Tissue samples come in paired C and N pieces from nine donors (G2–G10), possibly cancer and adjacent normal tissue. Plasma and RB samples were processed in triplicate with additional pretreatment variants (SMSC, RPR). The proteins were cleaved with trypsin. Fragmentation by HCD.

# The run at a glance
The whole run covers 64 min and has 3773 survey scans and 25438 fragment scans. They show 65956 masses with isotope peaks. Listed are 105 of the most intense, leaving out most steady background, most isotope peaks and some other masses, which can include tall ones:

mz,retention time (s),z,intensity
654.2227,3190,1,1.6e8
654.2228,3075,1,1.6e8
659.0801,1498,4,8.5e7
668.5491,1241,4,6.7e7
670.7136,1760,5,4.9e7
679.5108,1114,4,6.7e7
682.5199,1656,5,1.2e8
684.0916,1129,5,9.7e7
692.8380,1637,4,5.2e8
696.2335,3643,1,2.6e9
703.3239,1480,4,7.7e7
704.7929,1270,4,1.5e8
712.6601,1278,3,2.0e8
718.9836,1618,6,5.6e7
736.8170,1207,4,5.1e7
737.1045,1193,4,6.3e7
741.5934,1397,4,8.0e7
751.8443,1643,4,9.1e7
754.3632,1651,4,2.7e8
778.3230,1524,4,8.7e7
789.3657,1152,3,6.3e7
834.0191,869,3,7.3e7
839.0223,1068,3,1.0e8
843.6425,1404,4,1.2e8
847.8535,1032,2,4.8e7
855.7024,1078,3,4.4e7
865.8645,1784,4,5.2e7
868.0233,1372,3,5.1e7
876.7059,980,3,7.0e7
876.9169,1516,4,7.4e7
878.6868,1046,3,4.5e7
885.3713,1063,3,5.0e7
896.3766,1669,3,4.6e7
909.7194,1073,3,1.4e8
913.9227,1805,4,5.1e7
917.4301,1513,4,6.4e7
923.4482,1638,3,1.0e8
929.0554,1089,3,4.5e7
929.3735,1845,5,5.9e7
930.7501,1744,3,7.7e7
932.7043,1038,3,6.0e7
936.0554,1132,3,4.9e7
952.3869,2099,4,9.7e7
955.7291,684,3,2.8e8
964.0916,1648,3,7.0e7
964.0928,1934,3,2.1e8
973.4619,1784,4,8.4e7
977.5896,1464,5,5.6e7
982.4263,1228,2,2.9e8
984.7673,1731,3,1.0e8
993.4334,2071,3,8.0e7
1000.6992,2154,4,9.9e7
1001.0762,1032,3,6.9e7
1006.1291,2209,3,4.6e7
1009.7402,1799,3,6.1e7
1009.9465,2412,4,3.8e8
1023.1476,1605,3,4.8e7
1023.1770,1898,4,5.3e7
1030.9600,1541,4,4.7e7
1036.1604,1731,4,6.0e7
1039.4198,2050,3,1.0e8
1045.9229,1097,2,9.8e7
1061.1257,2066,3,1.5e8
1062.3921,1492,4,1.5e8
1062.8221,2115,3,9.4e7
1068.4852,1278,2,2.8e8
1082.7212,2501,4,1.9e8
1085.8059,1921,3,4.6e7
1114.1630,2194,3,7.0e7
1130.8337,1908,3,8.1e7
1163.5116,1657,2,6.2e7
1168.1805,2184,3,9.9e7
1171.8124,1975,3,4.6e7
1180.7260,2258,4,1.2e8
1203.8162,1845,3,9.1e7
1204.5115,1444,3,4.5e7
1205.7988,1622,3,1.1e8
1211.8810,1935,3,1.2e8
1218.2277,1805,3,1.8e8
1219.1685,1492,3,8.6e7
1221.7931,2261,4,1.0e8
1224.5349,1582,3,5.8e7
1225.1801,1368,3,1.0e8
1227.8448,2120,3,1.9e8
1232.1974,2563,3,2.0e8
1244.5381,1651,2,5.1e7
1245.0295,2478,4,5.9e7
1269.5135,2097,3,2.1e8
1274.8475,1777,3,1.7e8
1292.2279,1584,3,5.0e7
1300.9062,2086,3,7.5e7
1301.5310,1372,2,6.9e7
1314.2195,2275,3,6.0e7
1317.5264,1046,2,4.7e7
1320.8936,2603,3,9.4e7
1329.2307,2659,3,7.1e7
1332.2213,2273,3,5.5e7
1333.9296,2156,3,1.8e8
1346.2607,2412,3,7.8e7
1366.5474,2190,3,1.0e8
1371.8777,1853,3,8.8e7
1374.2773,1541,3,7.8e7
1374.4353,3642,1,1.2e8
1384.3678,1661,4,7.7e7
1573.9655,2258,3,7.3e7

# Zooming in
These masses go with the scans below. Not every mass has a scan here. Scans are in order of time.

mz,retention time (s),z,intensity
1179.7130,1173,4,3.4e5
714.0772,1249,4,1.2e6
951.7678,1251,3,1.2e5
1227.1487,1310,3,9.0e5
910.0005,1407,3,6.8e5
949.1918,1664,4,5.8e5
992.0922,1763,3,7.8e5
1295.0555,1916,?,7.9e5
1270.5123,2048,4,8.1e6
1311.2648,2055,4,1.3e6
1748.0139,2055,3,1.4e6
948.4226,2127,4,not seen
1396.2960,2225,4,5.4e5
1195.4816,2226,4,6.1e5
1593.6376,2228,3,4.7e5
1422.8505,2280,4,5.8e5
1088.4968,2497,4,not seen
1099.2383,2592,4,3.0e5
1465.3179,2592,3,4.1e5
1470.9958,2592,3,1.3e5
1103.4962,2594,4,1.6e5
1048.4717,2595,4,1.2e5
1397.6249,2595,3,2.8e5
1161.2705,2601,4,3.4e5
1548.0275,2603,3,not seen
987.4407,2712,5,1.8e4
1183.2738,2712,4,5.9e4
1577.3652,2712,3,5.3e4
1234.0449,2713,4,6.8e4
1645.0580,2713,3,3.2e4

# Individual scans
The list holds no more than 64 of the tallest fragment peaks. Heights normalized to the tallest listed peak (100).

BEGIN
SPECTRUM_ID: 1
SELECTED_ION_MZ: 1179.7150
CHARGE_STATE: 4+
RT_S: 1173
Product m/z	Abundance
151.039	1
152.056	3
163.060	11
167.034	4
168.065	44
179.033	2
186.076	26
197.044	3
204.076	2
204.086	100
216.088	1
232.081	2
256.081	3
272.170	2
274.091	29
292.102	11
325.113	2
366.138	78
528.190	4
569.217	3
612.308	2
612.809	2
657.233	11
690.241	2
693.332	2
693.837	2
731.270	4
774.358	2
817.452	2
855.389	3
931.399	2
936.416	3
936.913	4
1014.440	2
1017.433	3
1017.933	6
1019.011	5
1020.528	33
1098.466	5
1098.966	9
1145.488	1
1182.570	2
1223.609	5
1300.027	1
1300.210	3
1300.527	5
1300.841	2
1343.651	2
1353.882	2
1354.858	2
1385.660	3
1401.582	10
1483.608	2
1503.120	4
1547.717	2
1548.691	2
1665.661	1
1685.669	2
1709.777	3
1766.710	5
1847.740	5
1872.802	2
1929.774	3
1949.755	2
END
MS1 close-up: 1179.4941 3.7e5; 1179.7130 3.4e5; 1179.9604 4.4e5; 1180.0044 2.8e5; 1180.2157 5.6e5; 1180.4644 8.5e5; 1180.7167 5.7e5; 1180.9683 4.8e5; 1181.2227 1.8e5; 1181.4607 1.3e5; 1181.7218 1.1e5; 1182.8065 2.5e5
Peptide: no reliable match

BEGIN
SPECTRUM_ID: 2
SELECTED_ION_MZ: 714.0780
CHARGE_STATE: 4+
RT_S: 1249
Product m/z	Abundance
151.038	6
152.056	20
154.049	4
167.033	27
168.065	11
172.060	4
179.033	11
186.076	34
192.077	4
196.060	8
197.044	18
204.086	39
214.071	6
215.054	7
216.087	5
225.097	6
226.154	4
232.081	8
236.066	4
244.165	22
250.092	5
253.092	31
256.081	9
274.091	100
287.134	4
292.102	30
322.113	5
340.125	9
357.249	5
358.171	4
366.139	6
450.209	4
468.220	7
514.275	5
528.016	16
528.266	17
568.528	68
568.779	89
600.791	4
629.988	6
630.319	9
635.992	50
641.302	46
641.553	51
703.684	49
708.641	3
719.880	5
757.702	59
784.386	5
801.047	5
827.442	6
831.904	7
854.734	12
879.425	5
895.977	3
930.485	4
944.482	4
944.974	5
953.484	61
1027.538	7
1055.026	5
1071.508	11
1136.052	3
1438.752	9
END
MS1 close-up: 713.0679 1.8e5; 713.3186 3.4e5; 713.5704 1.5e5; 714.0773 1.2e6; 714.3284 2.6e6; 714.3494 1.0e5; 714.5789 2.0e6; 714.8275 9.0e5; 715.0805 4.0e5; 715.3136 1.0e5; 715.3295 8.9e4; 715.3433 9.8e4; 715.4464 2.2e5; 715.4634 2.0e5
Peptide: DHSKPISNPSDNKELPK, carrying O-linked sugar of composition HexNAc1Hex1NeuAc2 (+947.323 Da) at an undetermined site
Conf.: 0.90
Peaks accounted for:
274.091,NeuAc-H2O oxonium
953.484,Y0²⁺
635.992,Y0³⁺
703.684,Y1³⁺
204.086,HexNAc oxonium
186.076,HexNAc-H2O oxonium
253.092,b2
292.102,NeuAc oxonium
244.165,y2
528.266,Y1⁴⁺+i
528.016,Y1⁴⁺
168.065,HexNAc-2H2O oxonium
340.125,b3
1438.752,y13
831.904,b15²⁺
468.220,b4
1027.538,y9
366.139,HexHexNAc oxonium
827.442,y15²⁺
225.097,a2
322.113,b3-H2O
719.880,y13²⁺
879.425,b8
514.275,y9²⁺
357.249,y3
1055.026,Y1²⁺
226.154,y2-H2O
930.485,y8
358.171,int DNK
450.209,b4-H2O
895.977,y16²⁺

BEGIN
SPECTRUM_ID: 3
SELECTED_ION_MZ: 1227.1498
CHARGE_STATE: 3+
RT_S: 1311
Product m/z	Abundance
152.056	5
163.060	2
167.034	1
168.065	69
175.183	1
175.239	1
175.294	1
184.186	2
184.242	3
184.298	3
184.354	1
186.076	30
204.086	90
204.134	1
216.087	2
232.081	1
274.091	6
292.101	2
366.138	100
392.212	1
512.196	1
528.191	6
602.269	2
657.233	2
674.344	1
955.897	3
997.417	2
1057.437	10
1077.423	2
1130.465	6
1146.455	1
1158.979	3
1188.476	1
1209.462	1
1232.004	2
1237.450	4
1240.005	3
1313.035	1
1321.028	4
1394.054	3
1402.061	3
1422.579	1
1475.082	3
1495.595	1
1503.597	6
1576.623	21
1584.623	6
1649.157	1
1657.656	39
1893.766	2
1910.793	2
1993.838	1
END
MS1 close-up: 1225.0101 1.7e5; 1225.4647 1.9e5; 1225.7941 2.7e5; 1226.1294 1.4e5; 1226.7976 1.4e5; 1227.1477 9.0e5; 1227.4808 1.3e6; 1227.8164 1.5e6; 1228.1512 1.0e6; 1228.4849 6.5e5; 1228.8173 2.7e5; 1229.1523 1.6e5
Peptide: C(+57.02)IGRDEC(+57.02)WC(+57.02)PANSTGK, glycosylated (about 1769 Da of glycan, composition uncertain)
Conf.: 0.90
Peaks accounted for:
366.138,HexHexNAc oxonium
204.086,HexNAc oxonium
168.065,HexNAc-2H2O oxonium
186.076,HexNAc-H2O oxonium
1057.437,Y1²⁺
1130.465,Y1+Fuc²⁺
528.191,Hex2HexNAc oxonium
1321.028,Y4²⁺
1237.450,b9
1240.005,Y3²⁺
1402.061,Y5²⁺
955.897,Y0²⁺
1158.979,Y2²⁺
1910.793,Y0
1232.004,Y2+Fuc²⁺
1077.423,b8
602.269,b5
674.344,y7
1209.462,a9
392.212,y4
512.196,HexHexNAcFuc oxonium
204.134,y2

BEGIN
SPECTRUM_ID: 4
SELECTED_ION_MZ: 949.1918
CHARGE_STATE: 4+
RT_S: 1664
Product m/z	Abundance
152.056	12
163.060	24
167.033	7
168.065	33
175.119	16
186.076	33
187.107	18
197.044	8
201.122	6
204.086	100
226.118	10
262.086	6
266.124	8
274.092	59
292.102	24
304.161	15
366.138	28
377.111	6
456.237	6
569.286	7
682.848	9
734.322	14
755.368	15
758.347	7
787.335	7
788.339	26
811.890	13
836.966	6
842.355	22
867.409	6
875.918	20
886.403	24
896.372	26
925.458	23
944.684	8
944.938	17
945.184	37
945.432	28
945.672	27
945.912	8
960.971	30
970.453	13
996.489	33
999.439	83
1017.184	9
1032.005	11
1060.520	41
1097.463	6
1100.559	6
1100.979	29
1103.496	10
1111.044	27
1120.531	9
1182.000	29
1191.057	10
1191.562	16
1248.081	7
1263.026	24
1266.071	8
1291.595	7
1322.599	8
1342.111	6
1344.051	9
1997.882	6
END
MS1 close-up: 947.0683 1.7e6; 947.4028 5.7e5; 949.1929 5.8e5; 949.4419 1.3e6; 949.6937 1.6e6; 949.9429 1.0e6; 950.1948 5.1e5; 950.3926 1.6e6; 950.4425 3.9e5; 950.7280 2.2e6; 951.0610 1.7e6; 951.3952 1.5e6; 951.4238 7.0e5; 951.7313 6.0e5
Peptide: LSEYQHQPQTSNC(+57.02)TGAAAVQEELNPERPPGAEER
Conf.: 0.99
Peaks accounted for:
1060.520,y20²⁺
945.184,p-NH3⁴⁺+i
996.489,y18²⁺
960.971,y17²⁺
945.432,p-NH3⁴⁺+2i
1111.044,y21²⁺
886.403,b7
925.458,y16²⁺
875.918,y15²⁺
944.938,p-NH3⁴⁺
175.119,y1
1191.562,y22²⁺+i
755.368,y7
304.161,y2
811.890,y14²⁺
1032.005,y19²⁺
226.118,int PGA
1191.057,y22²⁺
682.848,y12²⁺
1120.531,y10-NH3
944.684,p-H2O⁴⁺
1248.081,y23²⁺
1291.595,y24²⁺
758.347,b6
787.335,b13²⁺
569.286,y10²⁺
456.237,y8²⁺
867.409,y15-NH3²⁺
1342.111,y25²⁺
201.122,b2

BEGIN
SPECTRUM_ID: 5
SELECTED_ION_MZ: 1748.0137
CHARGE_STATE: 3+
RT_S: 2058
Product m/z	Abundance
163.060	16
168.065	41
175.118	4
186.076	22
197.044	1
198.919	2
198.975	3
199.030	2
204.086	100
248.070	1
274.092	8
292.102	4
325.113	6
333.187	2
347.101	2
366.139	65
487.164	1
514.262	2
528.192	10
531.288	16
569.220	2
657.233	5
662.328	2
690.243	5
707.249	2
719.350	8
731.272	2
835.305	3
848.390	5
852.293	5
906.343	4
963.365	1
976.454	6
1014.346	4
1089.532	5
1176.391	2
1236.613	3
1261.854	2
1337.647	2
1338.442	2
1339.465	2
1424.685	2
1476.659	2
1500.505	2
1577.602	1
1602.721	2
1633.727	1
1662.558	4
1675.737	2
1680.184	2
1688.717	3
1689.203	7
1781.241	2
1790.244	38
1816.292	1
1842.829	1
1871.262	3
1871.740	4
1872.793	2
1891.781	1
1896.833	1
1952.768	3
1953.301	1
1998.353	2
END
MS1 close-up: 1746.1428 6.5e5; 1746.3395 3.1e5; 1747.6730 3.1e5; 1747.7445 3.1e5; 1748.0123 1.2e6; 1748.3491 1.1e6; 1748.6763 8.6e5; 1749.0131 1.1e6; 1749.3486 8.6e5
Peptide: SC(+57.02)GEC(+57.02)IQAGPNC(+57.02)GWC(+57.02)TNSTFLQEGMPTSAR, glycosylated (about 1865 Da of glycan, composition uncertain), taking the precursor as the M+1 isotope peak
Conf.: 0.90
Peaks accounted for:
204.086,HexNAc oxonium
366.139,HexHexNAc oxonium
168.065,HexNAc-2H2O oxonium
1790.244,Y1²⁺
186.076,HexNAc-H2O oxonium
531.288,y5
528.192,Hex2HexNAc oxonium
719.350,y7
976.454,y9
1089.532,y10
848.390,y8
175.118,y1
906.343,b8
835.305,b7
1236.613,y11
333.187,y3
662.328,y6
347.101,int C(+57.02)GE
1337.647,y12
707.249,b6
1424.685,y13
514.262,y5-NH3
1577.602,b14
248.070,b2
1891.781,Y2²⁺
963.365,b9

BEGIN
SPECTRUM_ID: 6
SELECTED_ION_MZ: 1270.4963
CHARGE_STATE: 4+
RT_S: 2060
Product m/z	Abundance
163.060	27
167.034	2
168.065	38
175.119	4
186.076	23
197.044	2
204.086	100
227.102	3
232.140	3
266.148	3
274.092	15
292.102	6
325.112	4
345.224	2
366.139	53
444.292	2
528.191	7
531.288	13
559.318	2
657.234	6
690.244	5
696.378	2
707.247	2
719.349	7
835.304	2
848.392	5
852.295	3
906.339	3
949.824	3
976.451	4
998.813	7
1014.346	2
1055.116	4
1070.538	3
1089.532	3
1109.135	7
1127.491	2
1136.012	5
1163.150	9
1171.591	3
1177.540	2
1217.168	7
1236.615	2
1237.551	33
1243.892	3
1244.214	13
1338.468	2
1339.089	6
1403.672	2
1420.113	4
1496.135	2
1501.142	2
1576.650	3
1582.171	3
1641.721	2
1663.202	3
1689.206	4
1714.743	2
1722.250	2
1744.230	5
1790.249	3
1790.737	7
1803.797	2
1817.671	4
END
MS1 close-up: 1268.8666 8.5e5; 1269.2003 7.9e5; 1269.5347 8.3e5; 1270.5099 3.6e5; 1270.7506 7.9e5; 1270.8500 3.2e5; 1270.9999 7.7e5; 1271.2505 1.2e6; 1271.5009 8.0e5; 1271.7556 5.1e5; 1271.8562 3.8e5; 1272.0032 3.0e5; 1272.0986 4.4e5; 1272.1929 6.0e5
Peptide: unassigned

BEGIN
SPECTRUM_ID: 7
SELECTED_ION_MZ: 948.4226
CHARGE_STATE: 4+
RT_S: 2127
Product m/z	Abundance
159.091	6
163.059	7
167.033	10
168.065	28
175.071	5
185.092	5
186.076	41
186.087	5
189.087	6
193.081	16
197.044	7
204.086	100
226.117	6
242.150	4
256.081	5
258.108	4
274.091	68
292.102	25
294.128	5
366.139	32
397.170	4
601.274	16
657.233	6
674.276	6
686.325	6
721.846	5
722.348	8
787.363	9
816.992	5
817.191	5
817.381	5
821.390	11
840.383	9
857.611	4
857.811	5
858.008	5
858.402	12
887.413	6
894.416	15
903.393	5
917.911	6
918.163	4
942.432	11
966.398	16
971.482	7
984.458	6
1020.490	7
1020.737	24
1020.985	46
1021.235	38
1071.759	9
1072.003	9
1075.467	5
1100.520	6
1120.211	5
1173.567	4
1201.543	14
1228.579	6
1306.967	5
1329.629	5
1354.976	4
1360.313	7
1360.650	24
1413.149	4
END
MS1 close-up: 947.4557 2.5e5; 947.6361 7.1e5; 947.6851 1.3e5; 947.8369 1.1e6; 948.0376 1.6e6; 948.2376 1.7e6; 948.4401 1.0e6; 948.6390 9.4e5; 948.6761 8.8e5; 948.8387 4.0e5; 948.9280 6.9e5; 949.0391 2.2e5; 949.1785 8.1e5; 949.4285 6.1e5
Peptide: LAGDMGELALEGAEGQVEGSAPDKEAGNQPQSSDGTTSS
Conf.: 0.90
Peaks accounted for:
966.398,y10
193.081,y2
858.402,b9
840.383,b9-H2O
787.363,b8
971.482,b10
1100.520,b11
674.276,b7
1228.579,b13
294.128,y3
903.393,y18²⁺
1075.467,y22²⁺
175.071,y2-H2O
1413.149,b29²⁺
242.150,b3

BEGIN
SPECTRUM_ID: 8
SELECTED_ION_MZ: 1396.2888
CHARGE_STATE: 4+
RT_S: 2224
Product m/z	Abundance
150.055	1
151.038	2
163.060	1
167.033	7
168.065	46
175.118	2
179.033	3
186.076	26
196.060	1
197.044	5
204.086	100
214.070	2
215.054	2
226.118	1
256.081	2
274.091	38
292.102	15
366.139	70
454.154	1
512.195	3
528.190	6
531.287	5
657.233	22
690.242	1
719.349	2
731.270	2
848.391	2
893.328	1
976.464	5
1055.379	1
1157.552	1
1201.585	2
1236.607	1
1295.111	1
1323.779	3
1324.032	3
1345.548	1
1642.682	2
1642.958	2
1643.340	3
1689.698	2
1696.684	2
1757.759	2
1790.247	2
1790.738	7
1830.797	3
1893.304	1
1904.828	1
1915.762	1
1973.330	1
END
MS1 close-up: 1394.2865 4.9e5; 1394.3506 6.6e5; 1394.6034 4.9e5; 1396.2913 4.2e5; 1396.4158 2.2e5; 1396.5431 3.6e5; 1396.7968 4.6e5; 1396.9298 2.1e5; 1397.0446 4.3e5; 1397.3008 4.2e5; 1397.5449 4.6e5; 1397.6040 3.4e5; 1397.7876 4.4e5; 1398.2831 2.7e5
Peptide: no reliable match

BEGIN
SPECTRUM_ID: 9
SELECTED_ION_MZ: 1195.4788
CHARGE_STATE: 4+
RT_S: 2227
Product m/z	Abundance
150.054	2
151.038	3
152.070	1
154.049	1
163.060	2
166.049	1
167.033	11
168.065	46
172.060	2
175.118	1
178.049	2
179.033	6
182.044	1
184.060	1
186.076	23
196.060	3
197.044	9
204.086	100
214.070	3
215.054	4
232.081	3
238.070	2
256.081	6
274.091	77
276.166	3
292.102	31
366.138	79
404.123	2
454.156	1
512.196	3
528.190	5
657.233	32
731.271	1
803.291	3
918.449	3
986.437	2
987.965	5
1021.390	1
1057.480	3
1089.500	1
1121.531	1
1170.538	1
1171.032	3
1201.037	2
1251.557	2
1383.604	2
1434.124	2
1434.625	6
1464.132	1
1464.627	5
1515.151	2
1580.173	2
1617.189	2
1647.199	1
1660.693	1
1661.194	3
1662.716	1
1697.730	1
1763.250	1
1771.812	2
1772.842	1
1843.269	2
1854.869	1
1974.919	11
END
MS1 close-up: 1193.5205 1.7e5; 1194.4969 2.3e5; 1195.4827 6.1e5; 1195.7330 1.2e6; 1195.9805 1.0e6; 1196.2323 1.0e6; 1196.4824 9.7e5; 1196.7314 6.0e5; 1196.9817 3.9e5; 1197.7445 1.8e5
Peptide: VC(+57.02)QDC(+57.02)PLLAPLN(+3007.06)DTR
Conf.: 0.90
Peaks accounted for:
204.086,HexNAc oxonium
366.138,HexHexNAc oxonium
274.091,NeuAc-H2O oxonium
168.065,HexNAc-2H2O oxonium
657.233,HexHexNAcNeuAc oxonium
292.102,NeuAc oxonium
186.076,HexNAc-H2O oxonium
1974.919,Y1
987.965,Y1²⁺
528.190,Hex2HexNAc oxonium
276.166,y2
1057.480,b9
1171.032,Y3²⁺+i
512.196,HexHexNAcFuc oxonium
1251.557,Y4²⁺
1771.812,Y0
986.437,b8
404.123,int C(+57.02)QD
1089.500,Y2²⁺
1170.538,Y3²⁺
175.118,y1

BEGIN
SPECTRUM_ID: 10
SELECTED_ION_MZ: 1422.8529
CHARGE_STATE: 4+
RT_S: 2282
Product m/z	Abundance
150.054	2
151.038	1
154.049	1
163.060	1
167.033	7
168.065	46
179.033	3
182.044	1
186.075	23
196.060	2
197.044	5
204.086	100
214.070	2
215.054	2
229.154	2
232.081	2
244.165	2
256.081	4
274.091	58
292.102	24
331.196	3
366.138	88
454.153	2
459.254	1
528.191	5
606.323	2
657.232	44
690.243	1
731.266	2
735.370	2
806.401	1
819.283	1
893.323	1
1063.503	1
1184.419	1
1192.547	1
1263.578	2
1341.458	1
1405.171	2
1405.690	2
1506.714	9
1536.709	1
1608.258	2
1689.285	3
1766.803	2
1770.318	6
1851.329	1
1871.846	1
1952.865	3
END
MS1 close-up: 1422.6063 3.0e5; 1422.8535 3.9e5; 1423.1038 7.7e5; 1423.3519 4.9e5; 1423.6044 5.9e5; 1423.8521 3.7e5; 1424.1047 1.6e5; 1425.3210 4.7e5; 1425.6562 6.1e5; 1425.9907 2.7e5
Peptide: LPTQNITFQTESSVAEQEAEFQSPK, glycosylated (about 2879 Da of glycan, composition uncertain)
Conf.: 0.90
Peaks accounted for:
204.086,HexNAc oxonium
366.138,HexHexNAc oxonium
274.091,NeuAc-H2O oxonium
168.065,HexNAc-2H2O oxonium
657.232,HexHexNAcNeuAc oxonium
292.102,NeuAc oxonium
186.075,HexNAc-H2O oxonium
1506.714,Y1²⁺
1770.318,Y4²⁺
528.191,Hex2HexNAc oxonium
331.196,y3
1689.285,Y3²⁺
244.165,y2
1608.258,Y2²⁺
1263.578,y11
1405.171,Y0²⁺
606.323,y5
735.370,y6
1766.803,y16
806.401,y7
1063.503,y9
1536.709,y14
1192.547,y10
459.254,y4
1851.329,Y5²⁺

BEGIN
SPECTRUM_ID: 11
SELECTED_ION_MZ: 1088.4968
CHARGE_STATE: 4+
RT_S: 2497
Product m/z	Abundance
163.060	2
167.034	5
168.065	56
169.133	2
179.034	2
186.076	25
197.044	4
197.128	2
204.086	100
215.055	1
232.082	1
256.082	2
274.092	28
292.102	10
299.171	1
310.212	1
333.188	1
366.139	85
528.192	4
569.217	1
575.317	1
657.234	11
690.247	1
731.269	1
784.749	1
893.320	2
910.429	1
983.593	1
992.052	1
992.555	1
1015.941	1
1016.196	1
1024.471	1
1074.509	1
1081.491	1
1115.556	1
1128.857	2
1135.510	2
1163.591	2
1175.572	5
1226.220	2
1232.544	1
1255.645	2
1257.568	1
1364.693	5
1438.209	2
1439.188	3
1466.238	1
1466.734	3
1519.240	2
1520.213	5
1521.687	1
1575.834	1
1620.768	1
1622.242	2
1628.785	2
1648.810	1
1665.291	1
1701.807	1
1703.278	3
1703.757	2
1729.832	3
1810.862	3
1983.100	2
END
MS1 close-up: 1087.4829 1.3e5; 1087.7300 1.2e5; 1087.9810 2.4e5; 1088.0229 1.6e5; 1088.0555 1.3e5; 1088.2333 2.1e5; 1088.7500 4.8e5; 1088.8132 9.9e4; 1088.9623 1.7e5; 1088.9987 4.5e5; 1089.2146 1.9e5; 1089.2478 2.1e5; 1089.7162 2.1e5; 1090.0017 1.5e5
Peptide: none found

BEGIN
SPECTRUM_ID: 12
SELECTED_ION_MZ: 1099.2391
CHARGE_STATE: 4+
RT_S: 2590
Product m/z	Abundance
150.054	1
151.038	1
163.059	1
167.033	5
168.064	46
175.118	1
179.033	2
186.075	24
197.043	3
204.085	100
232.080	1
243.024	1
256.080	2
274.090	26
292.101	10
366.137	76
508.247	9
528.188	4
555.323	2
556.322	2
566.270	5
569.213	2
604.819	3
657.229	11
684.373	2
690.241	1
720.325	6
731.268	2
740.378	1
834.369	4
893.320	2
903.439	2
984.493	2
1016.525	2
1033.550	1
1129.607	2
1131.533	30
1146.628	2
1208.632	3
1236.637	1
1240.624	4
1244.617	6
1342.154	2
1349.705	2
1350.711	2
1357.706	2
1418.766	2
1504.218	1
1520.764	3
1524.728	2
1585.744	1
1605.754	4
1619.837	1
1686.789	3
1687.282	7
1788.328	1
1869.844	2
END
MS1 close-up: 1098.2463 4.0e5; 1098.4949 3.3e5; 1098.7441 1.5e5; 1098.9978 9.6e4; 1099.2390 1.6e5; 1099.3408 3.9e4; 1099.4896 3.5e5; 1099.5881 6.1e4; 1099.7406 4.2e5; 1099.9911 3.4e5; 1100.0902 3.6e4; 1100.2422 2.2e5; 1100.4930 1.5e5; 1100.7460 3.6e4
Peptide: LLN(+2116.76)TTDVYLLPSLNPDGFER
Conf.: 0.90
Peaks accounted for:
204.085,HexNAc oxonium
366.137,HexHexNAc oxonium
168.064,HexNAc-2H2O oxonium
1131.533,y10
274.090,NeuAc-H2O oxonium
186.075,HexNAc-H2O oxonium
657.229,HexHexNAcNeuAc oxonium
292.101,NeuAc oxonium
508.247,y4
720.325,y6
1244.617,y11
566.270,y10²⁺
528.188,Hex2HexNAc oxonium
834.369,y7
1240.624,Y1²⁺
1520.764,y13
1342.154,Y2²⁺
1357.706,y12
1016.525,b9-NH3
903.439,b8-NH3
1129.607,b10-NH3
1146.628,b10
175.118,y1
1619.837,y14
1504.218,Y4²⁺
740.378,b7-NH3
1033.550,b9

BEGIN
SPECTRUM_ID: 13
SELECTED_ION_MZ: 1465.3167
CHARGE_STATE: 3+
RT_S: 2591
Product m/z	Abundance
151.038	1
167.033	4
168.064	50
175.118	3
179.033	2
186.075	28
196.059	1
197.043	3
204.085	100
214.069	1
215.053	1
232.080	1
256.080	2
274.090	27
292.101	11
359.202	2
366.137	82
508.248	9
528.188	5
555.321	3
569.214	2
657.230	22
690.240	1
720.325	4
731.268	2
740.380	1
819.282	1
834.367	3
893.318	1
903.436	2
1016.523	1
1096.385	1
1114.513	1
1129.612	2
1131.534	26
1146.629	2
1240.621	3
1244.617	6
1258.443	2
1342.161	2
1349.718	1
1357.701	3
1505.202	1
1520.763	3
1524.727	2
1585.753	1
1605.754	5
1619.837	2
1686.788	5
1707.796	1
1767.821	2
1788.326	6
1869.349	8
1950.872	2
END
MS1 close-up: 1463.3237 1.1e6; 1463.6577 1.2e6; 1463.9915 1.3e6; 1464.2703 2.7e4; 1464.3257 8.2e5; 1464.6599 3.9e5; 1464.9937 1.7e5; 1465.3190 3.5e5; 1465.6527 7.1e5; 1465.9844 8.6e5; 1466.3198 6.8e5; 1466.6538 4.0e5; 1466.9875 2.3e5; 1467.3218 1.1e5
Peptide: LLN(+2116.76)TTDVYLLPSLNPDGFER
Conf.: 0.90
Peaks accounted for:
204.085,HexNAc oxonium
366.137,HexHexNAc oxonium
168.064,HexNAc-2H2O oxonium
186.075,HexNAc-H2O oxonium
274.090,NeuAc-H2O oxonium
1131.534,y10
657.230,HexHexNAcNeuAc oxonium
292.101,NeuAc oxonium
508.248,y4
1244.617,y11
528.188,Hex2HexNAc oxonium
720.325,y6
1520.763,y13
1240.621,Y1²⁺
834.367,y7
1357.701,y12
175.118,y1
1342.161,Y2²⁺
1619.837,y14
903.436,b8-NH3
1146.629,b10
1129.612,b10-NH3
1016.523,b9-NH3
740.380,b7-NH3
1114.513,y10-NH3

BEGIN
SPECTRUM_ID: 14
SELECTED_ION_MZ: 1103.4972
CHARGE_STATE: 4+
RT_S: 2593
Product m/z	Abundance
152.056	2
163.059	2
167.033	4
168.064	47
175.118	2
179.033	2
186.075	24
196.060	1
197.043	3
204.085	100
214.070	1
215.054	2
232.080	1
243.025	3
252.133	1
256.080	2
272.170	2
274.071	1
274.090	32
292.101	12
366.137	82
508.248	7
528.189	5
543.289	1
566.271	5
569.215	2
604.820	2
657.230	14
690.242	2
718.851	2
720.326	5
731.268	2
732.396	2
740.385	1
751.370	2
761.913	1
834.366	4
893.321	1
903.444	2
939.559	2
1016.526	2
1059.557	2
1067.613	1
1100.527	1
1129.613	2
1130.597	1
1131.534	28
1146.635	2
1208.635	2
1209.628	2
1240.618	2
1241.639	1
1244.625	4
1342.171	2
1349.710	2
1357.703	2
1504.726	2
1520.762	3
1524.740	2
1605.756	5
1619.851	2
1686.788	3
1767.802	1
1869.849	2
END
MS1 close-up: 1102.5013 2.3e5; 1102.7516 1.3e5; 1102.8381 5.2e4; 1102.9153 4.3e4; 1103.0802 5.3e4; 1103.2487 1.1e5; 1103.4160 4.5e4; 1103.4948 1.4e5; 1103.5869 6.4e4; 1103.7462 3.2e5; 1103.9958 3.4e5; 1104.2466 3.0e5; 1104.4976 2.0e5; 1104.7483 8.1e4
Peptide: LLNTTDVYLLPSLNPDGFER with an N-glycan of about 2134 Da, composition not settled
Conf.: 0.90
Peaks accounted for:
204.085,HexNAc oxonium
366.137,HexHexNAc oxonium
168.064,HexNAc-2H2O oxonium
1131.534,y10
186.075,HexNAc-H2O oxonium
508.248,y4
720.326,y6
528.189,Hex2HexNAc oxonium
566.271,y10²⁺
1244.625,y11
834.366,y7
1520.762,y13
1357.703,y12
1240.618,Y1²⁺
1129.613,b10-NH3
175.118,y1
903.444,b8-NH3
1342.171,Y2²⁺
1146.635,b10
1016.526,b9-NH3

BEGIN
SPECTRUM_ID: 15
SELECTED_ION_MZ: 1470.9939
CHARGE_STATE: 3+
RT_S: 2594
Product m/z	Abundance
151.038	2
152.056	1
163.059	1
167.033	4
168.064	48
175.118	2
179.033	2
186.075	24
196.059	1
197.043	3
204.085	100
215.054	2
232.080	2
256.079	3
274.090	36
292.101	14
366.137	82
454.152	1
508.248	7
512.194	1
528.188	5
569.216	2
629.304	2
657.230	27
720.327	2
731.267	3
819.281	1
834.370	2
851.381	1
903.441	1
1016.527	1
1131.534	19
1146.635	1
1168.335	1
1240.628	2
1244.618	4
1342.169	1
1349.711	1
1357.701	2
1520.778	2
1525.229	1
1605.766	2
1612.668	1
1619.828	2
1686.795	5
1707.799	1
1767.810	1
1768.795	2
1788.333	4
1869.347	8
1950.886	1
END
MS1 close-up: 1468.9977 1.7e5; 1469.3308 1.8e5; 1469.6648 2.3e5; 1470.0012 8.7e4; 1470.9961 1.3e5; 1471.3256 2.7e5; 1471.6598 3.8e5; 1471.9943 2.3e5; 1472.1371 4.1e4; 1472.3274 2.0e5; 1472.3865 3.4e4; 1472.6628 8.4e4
Peptide: LLNTTDVYLLPSLNPDGFER with an N-glycan of about 2134 Da, composition not settled
Conf.: 0.90
Peaks accounted for:
204.085,HexNAc oxonium
366.137,HexHexNAc oxonium
168.064,HexNAc-2H2O oxonium
186.075,HexNAc-H2O oxonium
1131.534,y10
508.248,y4
528.188,Hex2HexNAc oxonium
1244.618,y11
720.327,y6
1240.628,Y1²⁺
834.370,y7
1357.701,y12
1619.828,y14
175.118,y1
512.194,HexHexNAcFuc oxonium
1342.169,Y2²⁺
903.441,b8-NH3
1146.635,b10
1016.527,b9-NH3

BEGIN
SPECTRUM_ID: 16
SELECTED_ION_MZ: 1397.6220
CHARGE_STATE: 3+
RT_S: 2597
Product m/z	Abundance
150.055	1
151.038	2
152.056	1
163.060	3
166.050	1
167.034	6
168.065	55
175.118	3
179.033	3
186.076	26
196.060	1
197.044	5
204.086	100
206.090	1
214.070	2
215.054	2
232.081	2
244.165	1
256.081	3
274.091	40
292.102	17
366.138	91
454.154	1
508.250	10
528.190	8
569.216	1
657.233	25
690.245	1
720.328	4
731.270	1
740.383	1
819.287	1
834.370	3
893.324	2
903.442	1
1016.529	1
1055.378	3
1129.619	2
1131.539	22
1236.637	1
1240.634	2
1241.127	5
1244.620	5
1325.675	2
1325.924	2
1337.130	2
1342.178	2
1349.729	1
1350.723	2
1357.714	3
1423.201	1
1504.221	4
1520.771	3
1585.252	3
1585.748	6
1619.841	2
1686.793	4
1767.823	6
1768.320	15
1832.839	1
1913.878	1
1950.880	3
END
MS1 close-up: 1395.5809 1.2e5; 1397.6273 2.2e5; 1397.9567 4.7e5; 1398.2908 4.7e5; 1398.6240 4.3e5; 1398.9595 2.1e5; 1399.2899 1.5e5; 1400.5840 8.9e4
Peptide: LLN(+1913.68)TTDVYLLPSLNPDGFER
Conf.: 0.90
Peaks accounted for:
204.086,HexNAc oxonium
366.138,HexHexNAc oxonium
168.065,HexNAc-2H2O oxonium
274.091,NeuAc-H2O oxonium
186.076,HexNAc-H2O oxonium
657.233,HexHexNAcNeuAc oxonium
1131.539,y10
292.102,NeuAc oxonium
508.250,y4
528.190,Hex2HexNAc oxonium
1585.748,Y5²⁺+i
1241.127,Y1²⁺+i
1244.620,y11
720.328,y6
1504.221,Y4²⁺
175.118,y1
1520.771,y13
1357.714,y12
1585.252,Y5²⁺
834.370,y7
1619.841,y14
1240.634,Y1²⁺
1342.178,Y2²⁺
1129.619,b10-NH3
1423.201,Y3²⁺
740.383,b7-NH3
1016.529,b9-NH3
903.442,b8-NH3

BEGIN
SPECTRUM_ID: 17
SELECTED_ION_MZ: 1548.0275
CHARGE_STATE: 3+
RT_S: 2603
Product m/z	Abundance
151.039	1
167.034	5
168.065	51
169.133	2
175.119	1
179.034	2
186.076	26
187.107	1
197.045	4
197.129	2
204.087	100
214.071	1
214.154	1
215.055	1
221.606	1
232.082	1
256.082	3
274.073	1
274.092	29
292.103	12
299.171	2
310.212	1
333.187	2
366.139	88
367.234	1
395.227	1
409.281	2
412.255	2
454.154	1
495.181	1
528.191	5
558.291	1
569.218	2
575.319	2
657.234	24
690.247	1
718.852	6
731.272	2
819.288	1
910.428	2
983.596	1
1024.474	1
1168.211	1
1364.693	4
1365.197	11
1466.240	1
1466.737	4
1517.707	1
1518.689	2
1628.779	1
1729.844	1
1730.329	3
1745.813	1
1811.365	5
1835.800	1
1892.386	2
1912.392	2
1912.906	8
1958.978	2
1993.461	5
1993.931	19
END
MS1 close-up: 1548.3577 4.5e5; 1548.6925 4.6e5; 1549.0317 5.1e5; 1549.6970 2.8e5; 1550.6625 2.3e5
Peptide: QIGLYPVLVIDSSGYVNPN(+2116.76)YTGR
Conf.: 0.90
Peaks accounted for:
204.087,HexNAc oxonium
366.139,HexHexNAc oxonium
168.065,HexNAc-2H2O oxonium
274.092,NeuAc-H2O oxonium
186.076,HexNAc-H2O oxonium
657.234,HexHexNAcNeuAc oxonium
292.103,NeuAc oxonium
1365.197,Y1²⁺+i
528.191,Hex2HexNAc oxonium
1364.693,Y1²⁺
1466.737,Y2²⁺+i
197.129,int PV
412.255,b4
169.133,int PV-CO
333.187,y3
299.171,b3
575.319,b5
409.281,int PVLV
310.212,int PVL
558.291,b5-NH3
1466.240,Y2²⁺
214.154,a2
175.119,y1
983.596,b9
395.227,b4-NH3

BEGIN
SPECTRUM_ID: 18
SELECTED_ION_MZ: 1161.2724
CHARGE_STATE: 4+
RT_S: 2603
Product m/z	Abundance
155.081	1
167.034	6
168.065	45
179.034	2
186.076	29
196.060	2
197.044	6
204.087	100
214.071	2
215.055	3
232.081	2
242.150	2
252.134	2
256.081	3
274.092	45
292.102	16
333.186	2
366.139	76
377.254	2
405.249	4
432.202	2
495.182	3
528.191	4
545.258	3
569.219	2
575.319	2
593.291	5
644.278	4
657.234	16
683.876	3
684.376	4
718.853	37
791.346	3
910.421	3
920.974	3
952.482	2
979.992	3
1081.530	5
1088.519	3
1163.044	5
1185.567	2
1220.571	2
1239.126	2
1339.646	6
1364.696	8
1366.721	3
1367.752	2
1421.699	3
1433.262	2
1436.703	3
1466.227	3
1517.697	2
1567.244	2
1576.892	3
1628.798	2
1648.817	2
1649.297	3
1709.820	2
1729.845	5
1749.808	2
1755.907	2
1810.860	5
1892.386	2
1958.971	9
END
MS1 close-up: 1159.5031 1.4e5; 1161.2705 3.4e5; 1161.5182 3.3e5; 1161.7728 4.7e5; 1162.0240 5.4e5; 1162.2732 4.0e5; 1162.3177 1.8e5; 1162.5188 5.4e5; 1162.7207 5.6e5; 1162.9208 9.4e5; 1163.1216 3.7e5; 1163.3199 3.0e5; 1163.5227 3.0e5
Peptide: unknown

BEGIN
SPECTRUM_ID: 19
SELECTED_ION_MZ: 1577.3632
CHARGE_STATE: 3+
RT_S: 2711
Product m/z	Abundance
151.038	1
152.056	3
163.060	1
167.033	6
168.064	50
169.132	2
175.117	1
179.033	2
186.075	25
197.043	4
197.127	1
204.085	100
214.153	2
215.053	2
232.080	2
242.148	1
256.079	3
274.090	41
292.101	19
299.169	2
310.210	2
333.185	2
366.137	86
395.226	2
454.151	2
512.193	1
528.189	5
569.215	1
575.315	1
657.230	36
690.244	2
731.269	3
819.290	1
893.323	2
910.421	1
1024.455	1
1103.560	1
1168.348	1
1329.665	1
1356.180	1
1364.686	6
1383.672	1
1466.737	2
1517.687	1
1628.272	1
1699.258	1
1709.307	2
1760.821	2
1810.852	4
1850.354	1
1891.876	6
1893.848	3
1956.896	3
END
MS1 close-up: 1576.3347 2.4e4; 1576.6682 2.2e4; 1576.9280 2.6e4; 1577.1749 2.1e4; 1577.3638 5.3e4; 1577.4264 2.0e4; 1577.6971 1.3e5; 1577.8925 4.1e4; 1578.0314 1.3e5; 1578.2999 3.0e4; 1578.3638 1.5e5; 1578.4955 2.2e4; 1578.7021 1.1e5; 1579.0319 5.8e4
Peptide: QIGLYPVLVIDSSGYVNPNYTGR carrying about 2205 Da of N-glycan of unsettled composition
Conf.: 0.90
Peaks accounted for:
204.085,HexNAc oxonium
366.137,HexHexNAc oxonium
168.064,HexNAc-2H2O oxonium
274.090,NeuAc-H2O oxonium
657.230,HexHexNAcNeuAc oxonium
186.075,HexNAc-H2O oxonium
292.101,NeuAc oxonium
1364.686,Y1²⁺
528.189,Hex2HexNAc oxonium
169.132,int PV-CO
333.185,y3
395.226,b4-NH3
310.210,int PVL
214.153,a2
1709.307,Y5²⁺
299.169,b3
1628.272,Y4²⁺
197.127,int PV
575.315,b5
175.117,y1
242.148,b2

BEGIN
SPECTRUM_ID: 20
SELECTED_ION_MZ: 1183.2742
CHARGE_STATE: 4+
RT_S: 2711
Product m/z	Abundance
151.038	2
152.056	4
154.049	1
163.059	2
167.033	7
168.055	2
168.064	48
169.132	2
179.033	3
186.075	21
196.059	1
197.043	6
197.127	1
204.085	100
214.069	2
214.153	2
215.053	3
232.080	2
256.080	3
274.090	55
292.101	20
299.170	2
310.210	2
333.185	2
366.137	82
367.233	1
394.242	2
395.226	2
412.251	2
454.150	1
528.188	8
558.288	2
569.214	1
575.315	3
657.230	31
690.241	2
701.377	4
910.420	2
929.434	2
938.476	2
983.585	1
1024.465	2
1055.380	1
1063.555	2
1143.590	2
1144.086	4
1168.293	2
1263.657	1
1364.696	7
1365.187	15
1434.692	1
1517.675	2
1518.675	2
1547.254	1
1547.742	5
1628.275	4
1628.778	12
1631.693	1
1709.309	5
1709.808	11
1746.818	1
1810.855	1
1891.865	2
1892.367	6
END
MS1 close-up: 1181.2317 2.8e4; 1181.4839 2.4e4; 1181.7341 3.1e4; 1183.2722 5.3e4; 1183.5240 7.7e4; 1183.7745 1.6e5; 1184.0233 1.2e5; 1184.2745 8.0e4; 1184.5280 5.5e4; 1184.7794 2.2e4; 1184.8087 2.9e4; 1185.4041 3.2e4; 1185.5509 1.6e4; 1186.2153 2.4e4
Peptide: QIGLYPVLVIDSSGYVNPN(+2204.77)YTGR
Conf.: 0.90
Peaks accounted for:
204.085,HexNAc oxonium
366.137,HexHexNAc oxonium
274.090,NeuAc-H2O oxonium
168.064,HexNAc-2H2O oxonium
657.230,HexHexNAcNeuAc oxonium
186.075,HexNAc-H2O oxonium
292.101,NeuAc oxonium
1365.187,Y1²⁺+i
1628.778,Y4²⁺+i
1709.808,Y5²⁺+i
528.188,Hex2HexNAc oxonium
1364.696,Y1²⁺
1709.309,Y5²⁺
1628.275,Y4²⁺
575.315,b5
395.226,b4-NH3
333.185,y3
214.153,a2
299.170,b3
412.251,b4
169.132,int PV-CO
558.288,b5-NH3
310.210,int PVL
394.242,b4-H2O
197.127,int PV
983.585,b9
1547.254,Y3²⁺

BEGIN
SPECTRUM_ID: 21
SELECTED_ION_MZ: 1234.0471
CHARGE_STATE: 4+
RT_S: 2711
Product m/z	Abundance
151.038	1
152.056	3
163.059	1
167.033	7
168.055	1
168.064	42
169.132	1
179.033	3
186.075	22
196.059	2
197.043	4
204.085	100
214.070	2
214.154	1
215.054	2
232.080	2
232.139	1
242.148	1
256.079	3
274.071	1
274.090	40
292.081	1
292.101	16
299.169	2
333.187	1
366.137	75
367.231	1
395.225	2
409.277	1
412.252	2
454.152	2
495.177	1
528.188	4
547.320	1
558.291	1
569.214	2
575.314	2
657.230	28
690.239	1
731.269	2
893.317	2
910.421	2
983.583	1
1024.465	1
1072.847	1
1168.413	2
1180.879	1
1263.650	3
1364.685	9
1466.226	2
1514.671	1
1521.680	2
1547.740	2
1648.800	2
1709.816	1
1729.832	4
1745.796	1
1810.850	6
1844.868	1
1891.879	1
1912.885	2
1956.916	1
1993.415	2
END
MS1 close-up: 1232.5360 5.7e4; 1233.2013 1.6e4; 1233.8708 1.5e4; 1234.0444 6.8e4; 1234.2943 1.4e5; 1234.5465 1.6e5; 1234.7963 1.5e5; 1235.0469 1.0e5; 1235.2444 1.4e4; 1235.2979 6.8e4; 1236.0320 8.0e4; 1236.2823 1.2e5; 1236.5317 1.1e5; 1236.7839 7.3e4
Peptide: QIGLYPVLVIDSSGYVNPN(+2407.85)YTGR
Conf.: 0.90
Peaks accounted for:
204.085,HexNAc oxonium
366.137,HexHexNAc oxonium
168.064,HexNAc-2H2O oxonium
274.090,NeuAc-H2O oxonium
657.230,HexHexNAcNeuAc oxonium
186.075,HexNAc-H2O oxonium
292.101,NeuAc oxonium
1364.685,Y1²⁺
528.188,Hex2HexNAc oxonium
412.252,b4
575.314,b5
1466.226,Y2²⁺
395.225,b4-NH3
299.169,b3
214.154,a2
558.291,b5-NH3
232.139,y2
983.583,b9
547.320,a5
333.187,y3
242.148,b2
409.277,int PVLV

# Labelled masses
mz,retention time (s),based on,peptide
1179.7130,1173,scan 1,not assigned
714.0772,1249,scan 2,"DHSKPISNPSDNKELPK, carrying O-linked sugar of composition HexNAc1Hex1NeuAc2 (+947.323 Da) at an undetermined site"
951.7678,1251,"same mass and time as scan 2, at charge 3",DHSKPISNPSDNKELPK + O-linked sugar of composition HexNAc1Hex1NeuAc2 (+947.323 Da) (site open)
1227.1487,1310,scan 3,"C(+57.02)IGRDEC(+57.02)WC(+57.02)PANSTGK, glycosylated (about 1769 Da of glycan, composition uncertain)"
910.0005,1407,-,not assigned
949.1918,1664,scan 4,LSEYQHQPQTSNC(+57.02)TGAAAVQEELNPERPPGAEER
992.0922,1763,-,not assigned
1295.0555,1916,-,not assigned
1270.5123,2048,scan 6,not assigned
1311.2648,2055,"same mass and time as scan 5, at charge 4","SC(+57.02)GEC(+57.02)IQAGPNC(+57.02)GWC(+57.02)TNSTFLQEGMPTSAR plus an N-glycan near 1865 Da; its composition is open, taking the precursor as the M+1 isotope peak"
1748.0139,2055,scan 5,"SC(+57.02)GEC(+57.02)IQAGPNC(+57.02)GWC(+57.02)TNSTFLQEGMPTSAR, glycosylated (about 1865 Da of glycan, composition uncertain), taking the precursor as the M+1 isotope peak"
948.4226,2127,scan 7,LAGDMGELALEGAEGQVEGSAPDKEAGNQPQSSDGTTSS
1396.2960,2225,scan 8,not assigned
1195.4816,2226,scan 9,VC(+57.02)QDC(+57.02)PLLAPLN(+3007.06)DTR
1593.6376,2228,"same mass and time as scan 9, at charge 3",VC(+57.02)QDC(+57.02)PLLAPLN(+3007.06)DTR
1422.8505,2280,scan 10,LPTQNITFQTESSVAEQEAEFQSPK carrying about 2879 Da of N-glycan of unsettled composition
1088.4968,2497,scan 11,not assigned
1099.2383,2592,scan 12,LLN(+2116.76)TTDVYLLPSLNPDGFER
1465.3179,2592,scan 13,LLN(+2116.76)TTDVYLLPSLNPDGFER
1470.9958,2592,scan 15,LLNTTDVYLLPSLNPDGFER carrying about 2134 Da of N-glycan of unsettled composition
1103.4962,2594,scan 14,"LLNTTDVYLLPSLNPDGFER with an N-glycan of about 2134 Da, composition not settled"
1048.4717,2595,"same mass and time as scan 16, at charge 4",LLN(+1913.68)TTDVYLLPSLNPDGFER
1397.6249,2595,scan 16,LLN(+1913.68)TTDVYLLPSLNPDGFER
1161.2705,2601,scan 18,not assigned
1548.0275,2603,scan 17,QIGLYPVLVIDSSGYVNPN(+2116.76)YTGR
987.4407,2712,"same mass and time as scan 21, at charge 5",QIGLYPVLVIDSSGYVNPN(+2407.85)YTGR
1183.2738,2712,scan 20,QIGLYPVLVIDSSGYVNPN(+2204.77)YTGR
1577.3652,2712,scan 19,"QIGLYPVLVIDSSGYVNPNYTGR with an N-glycan of about 2205 Da, composition not settled"
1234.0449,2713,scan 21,QIGLYPVLVIDSSGYVNPN(+2407.85)YTGR
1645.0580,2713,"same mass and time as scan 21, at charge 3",QIGLYPVLVIDSSGYVNPN(+2407.85)YTGR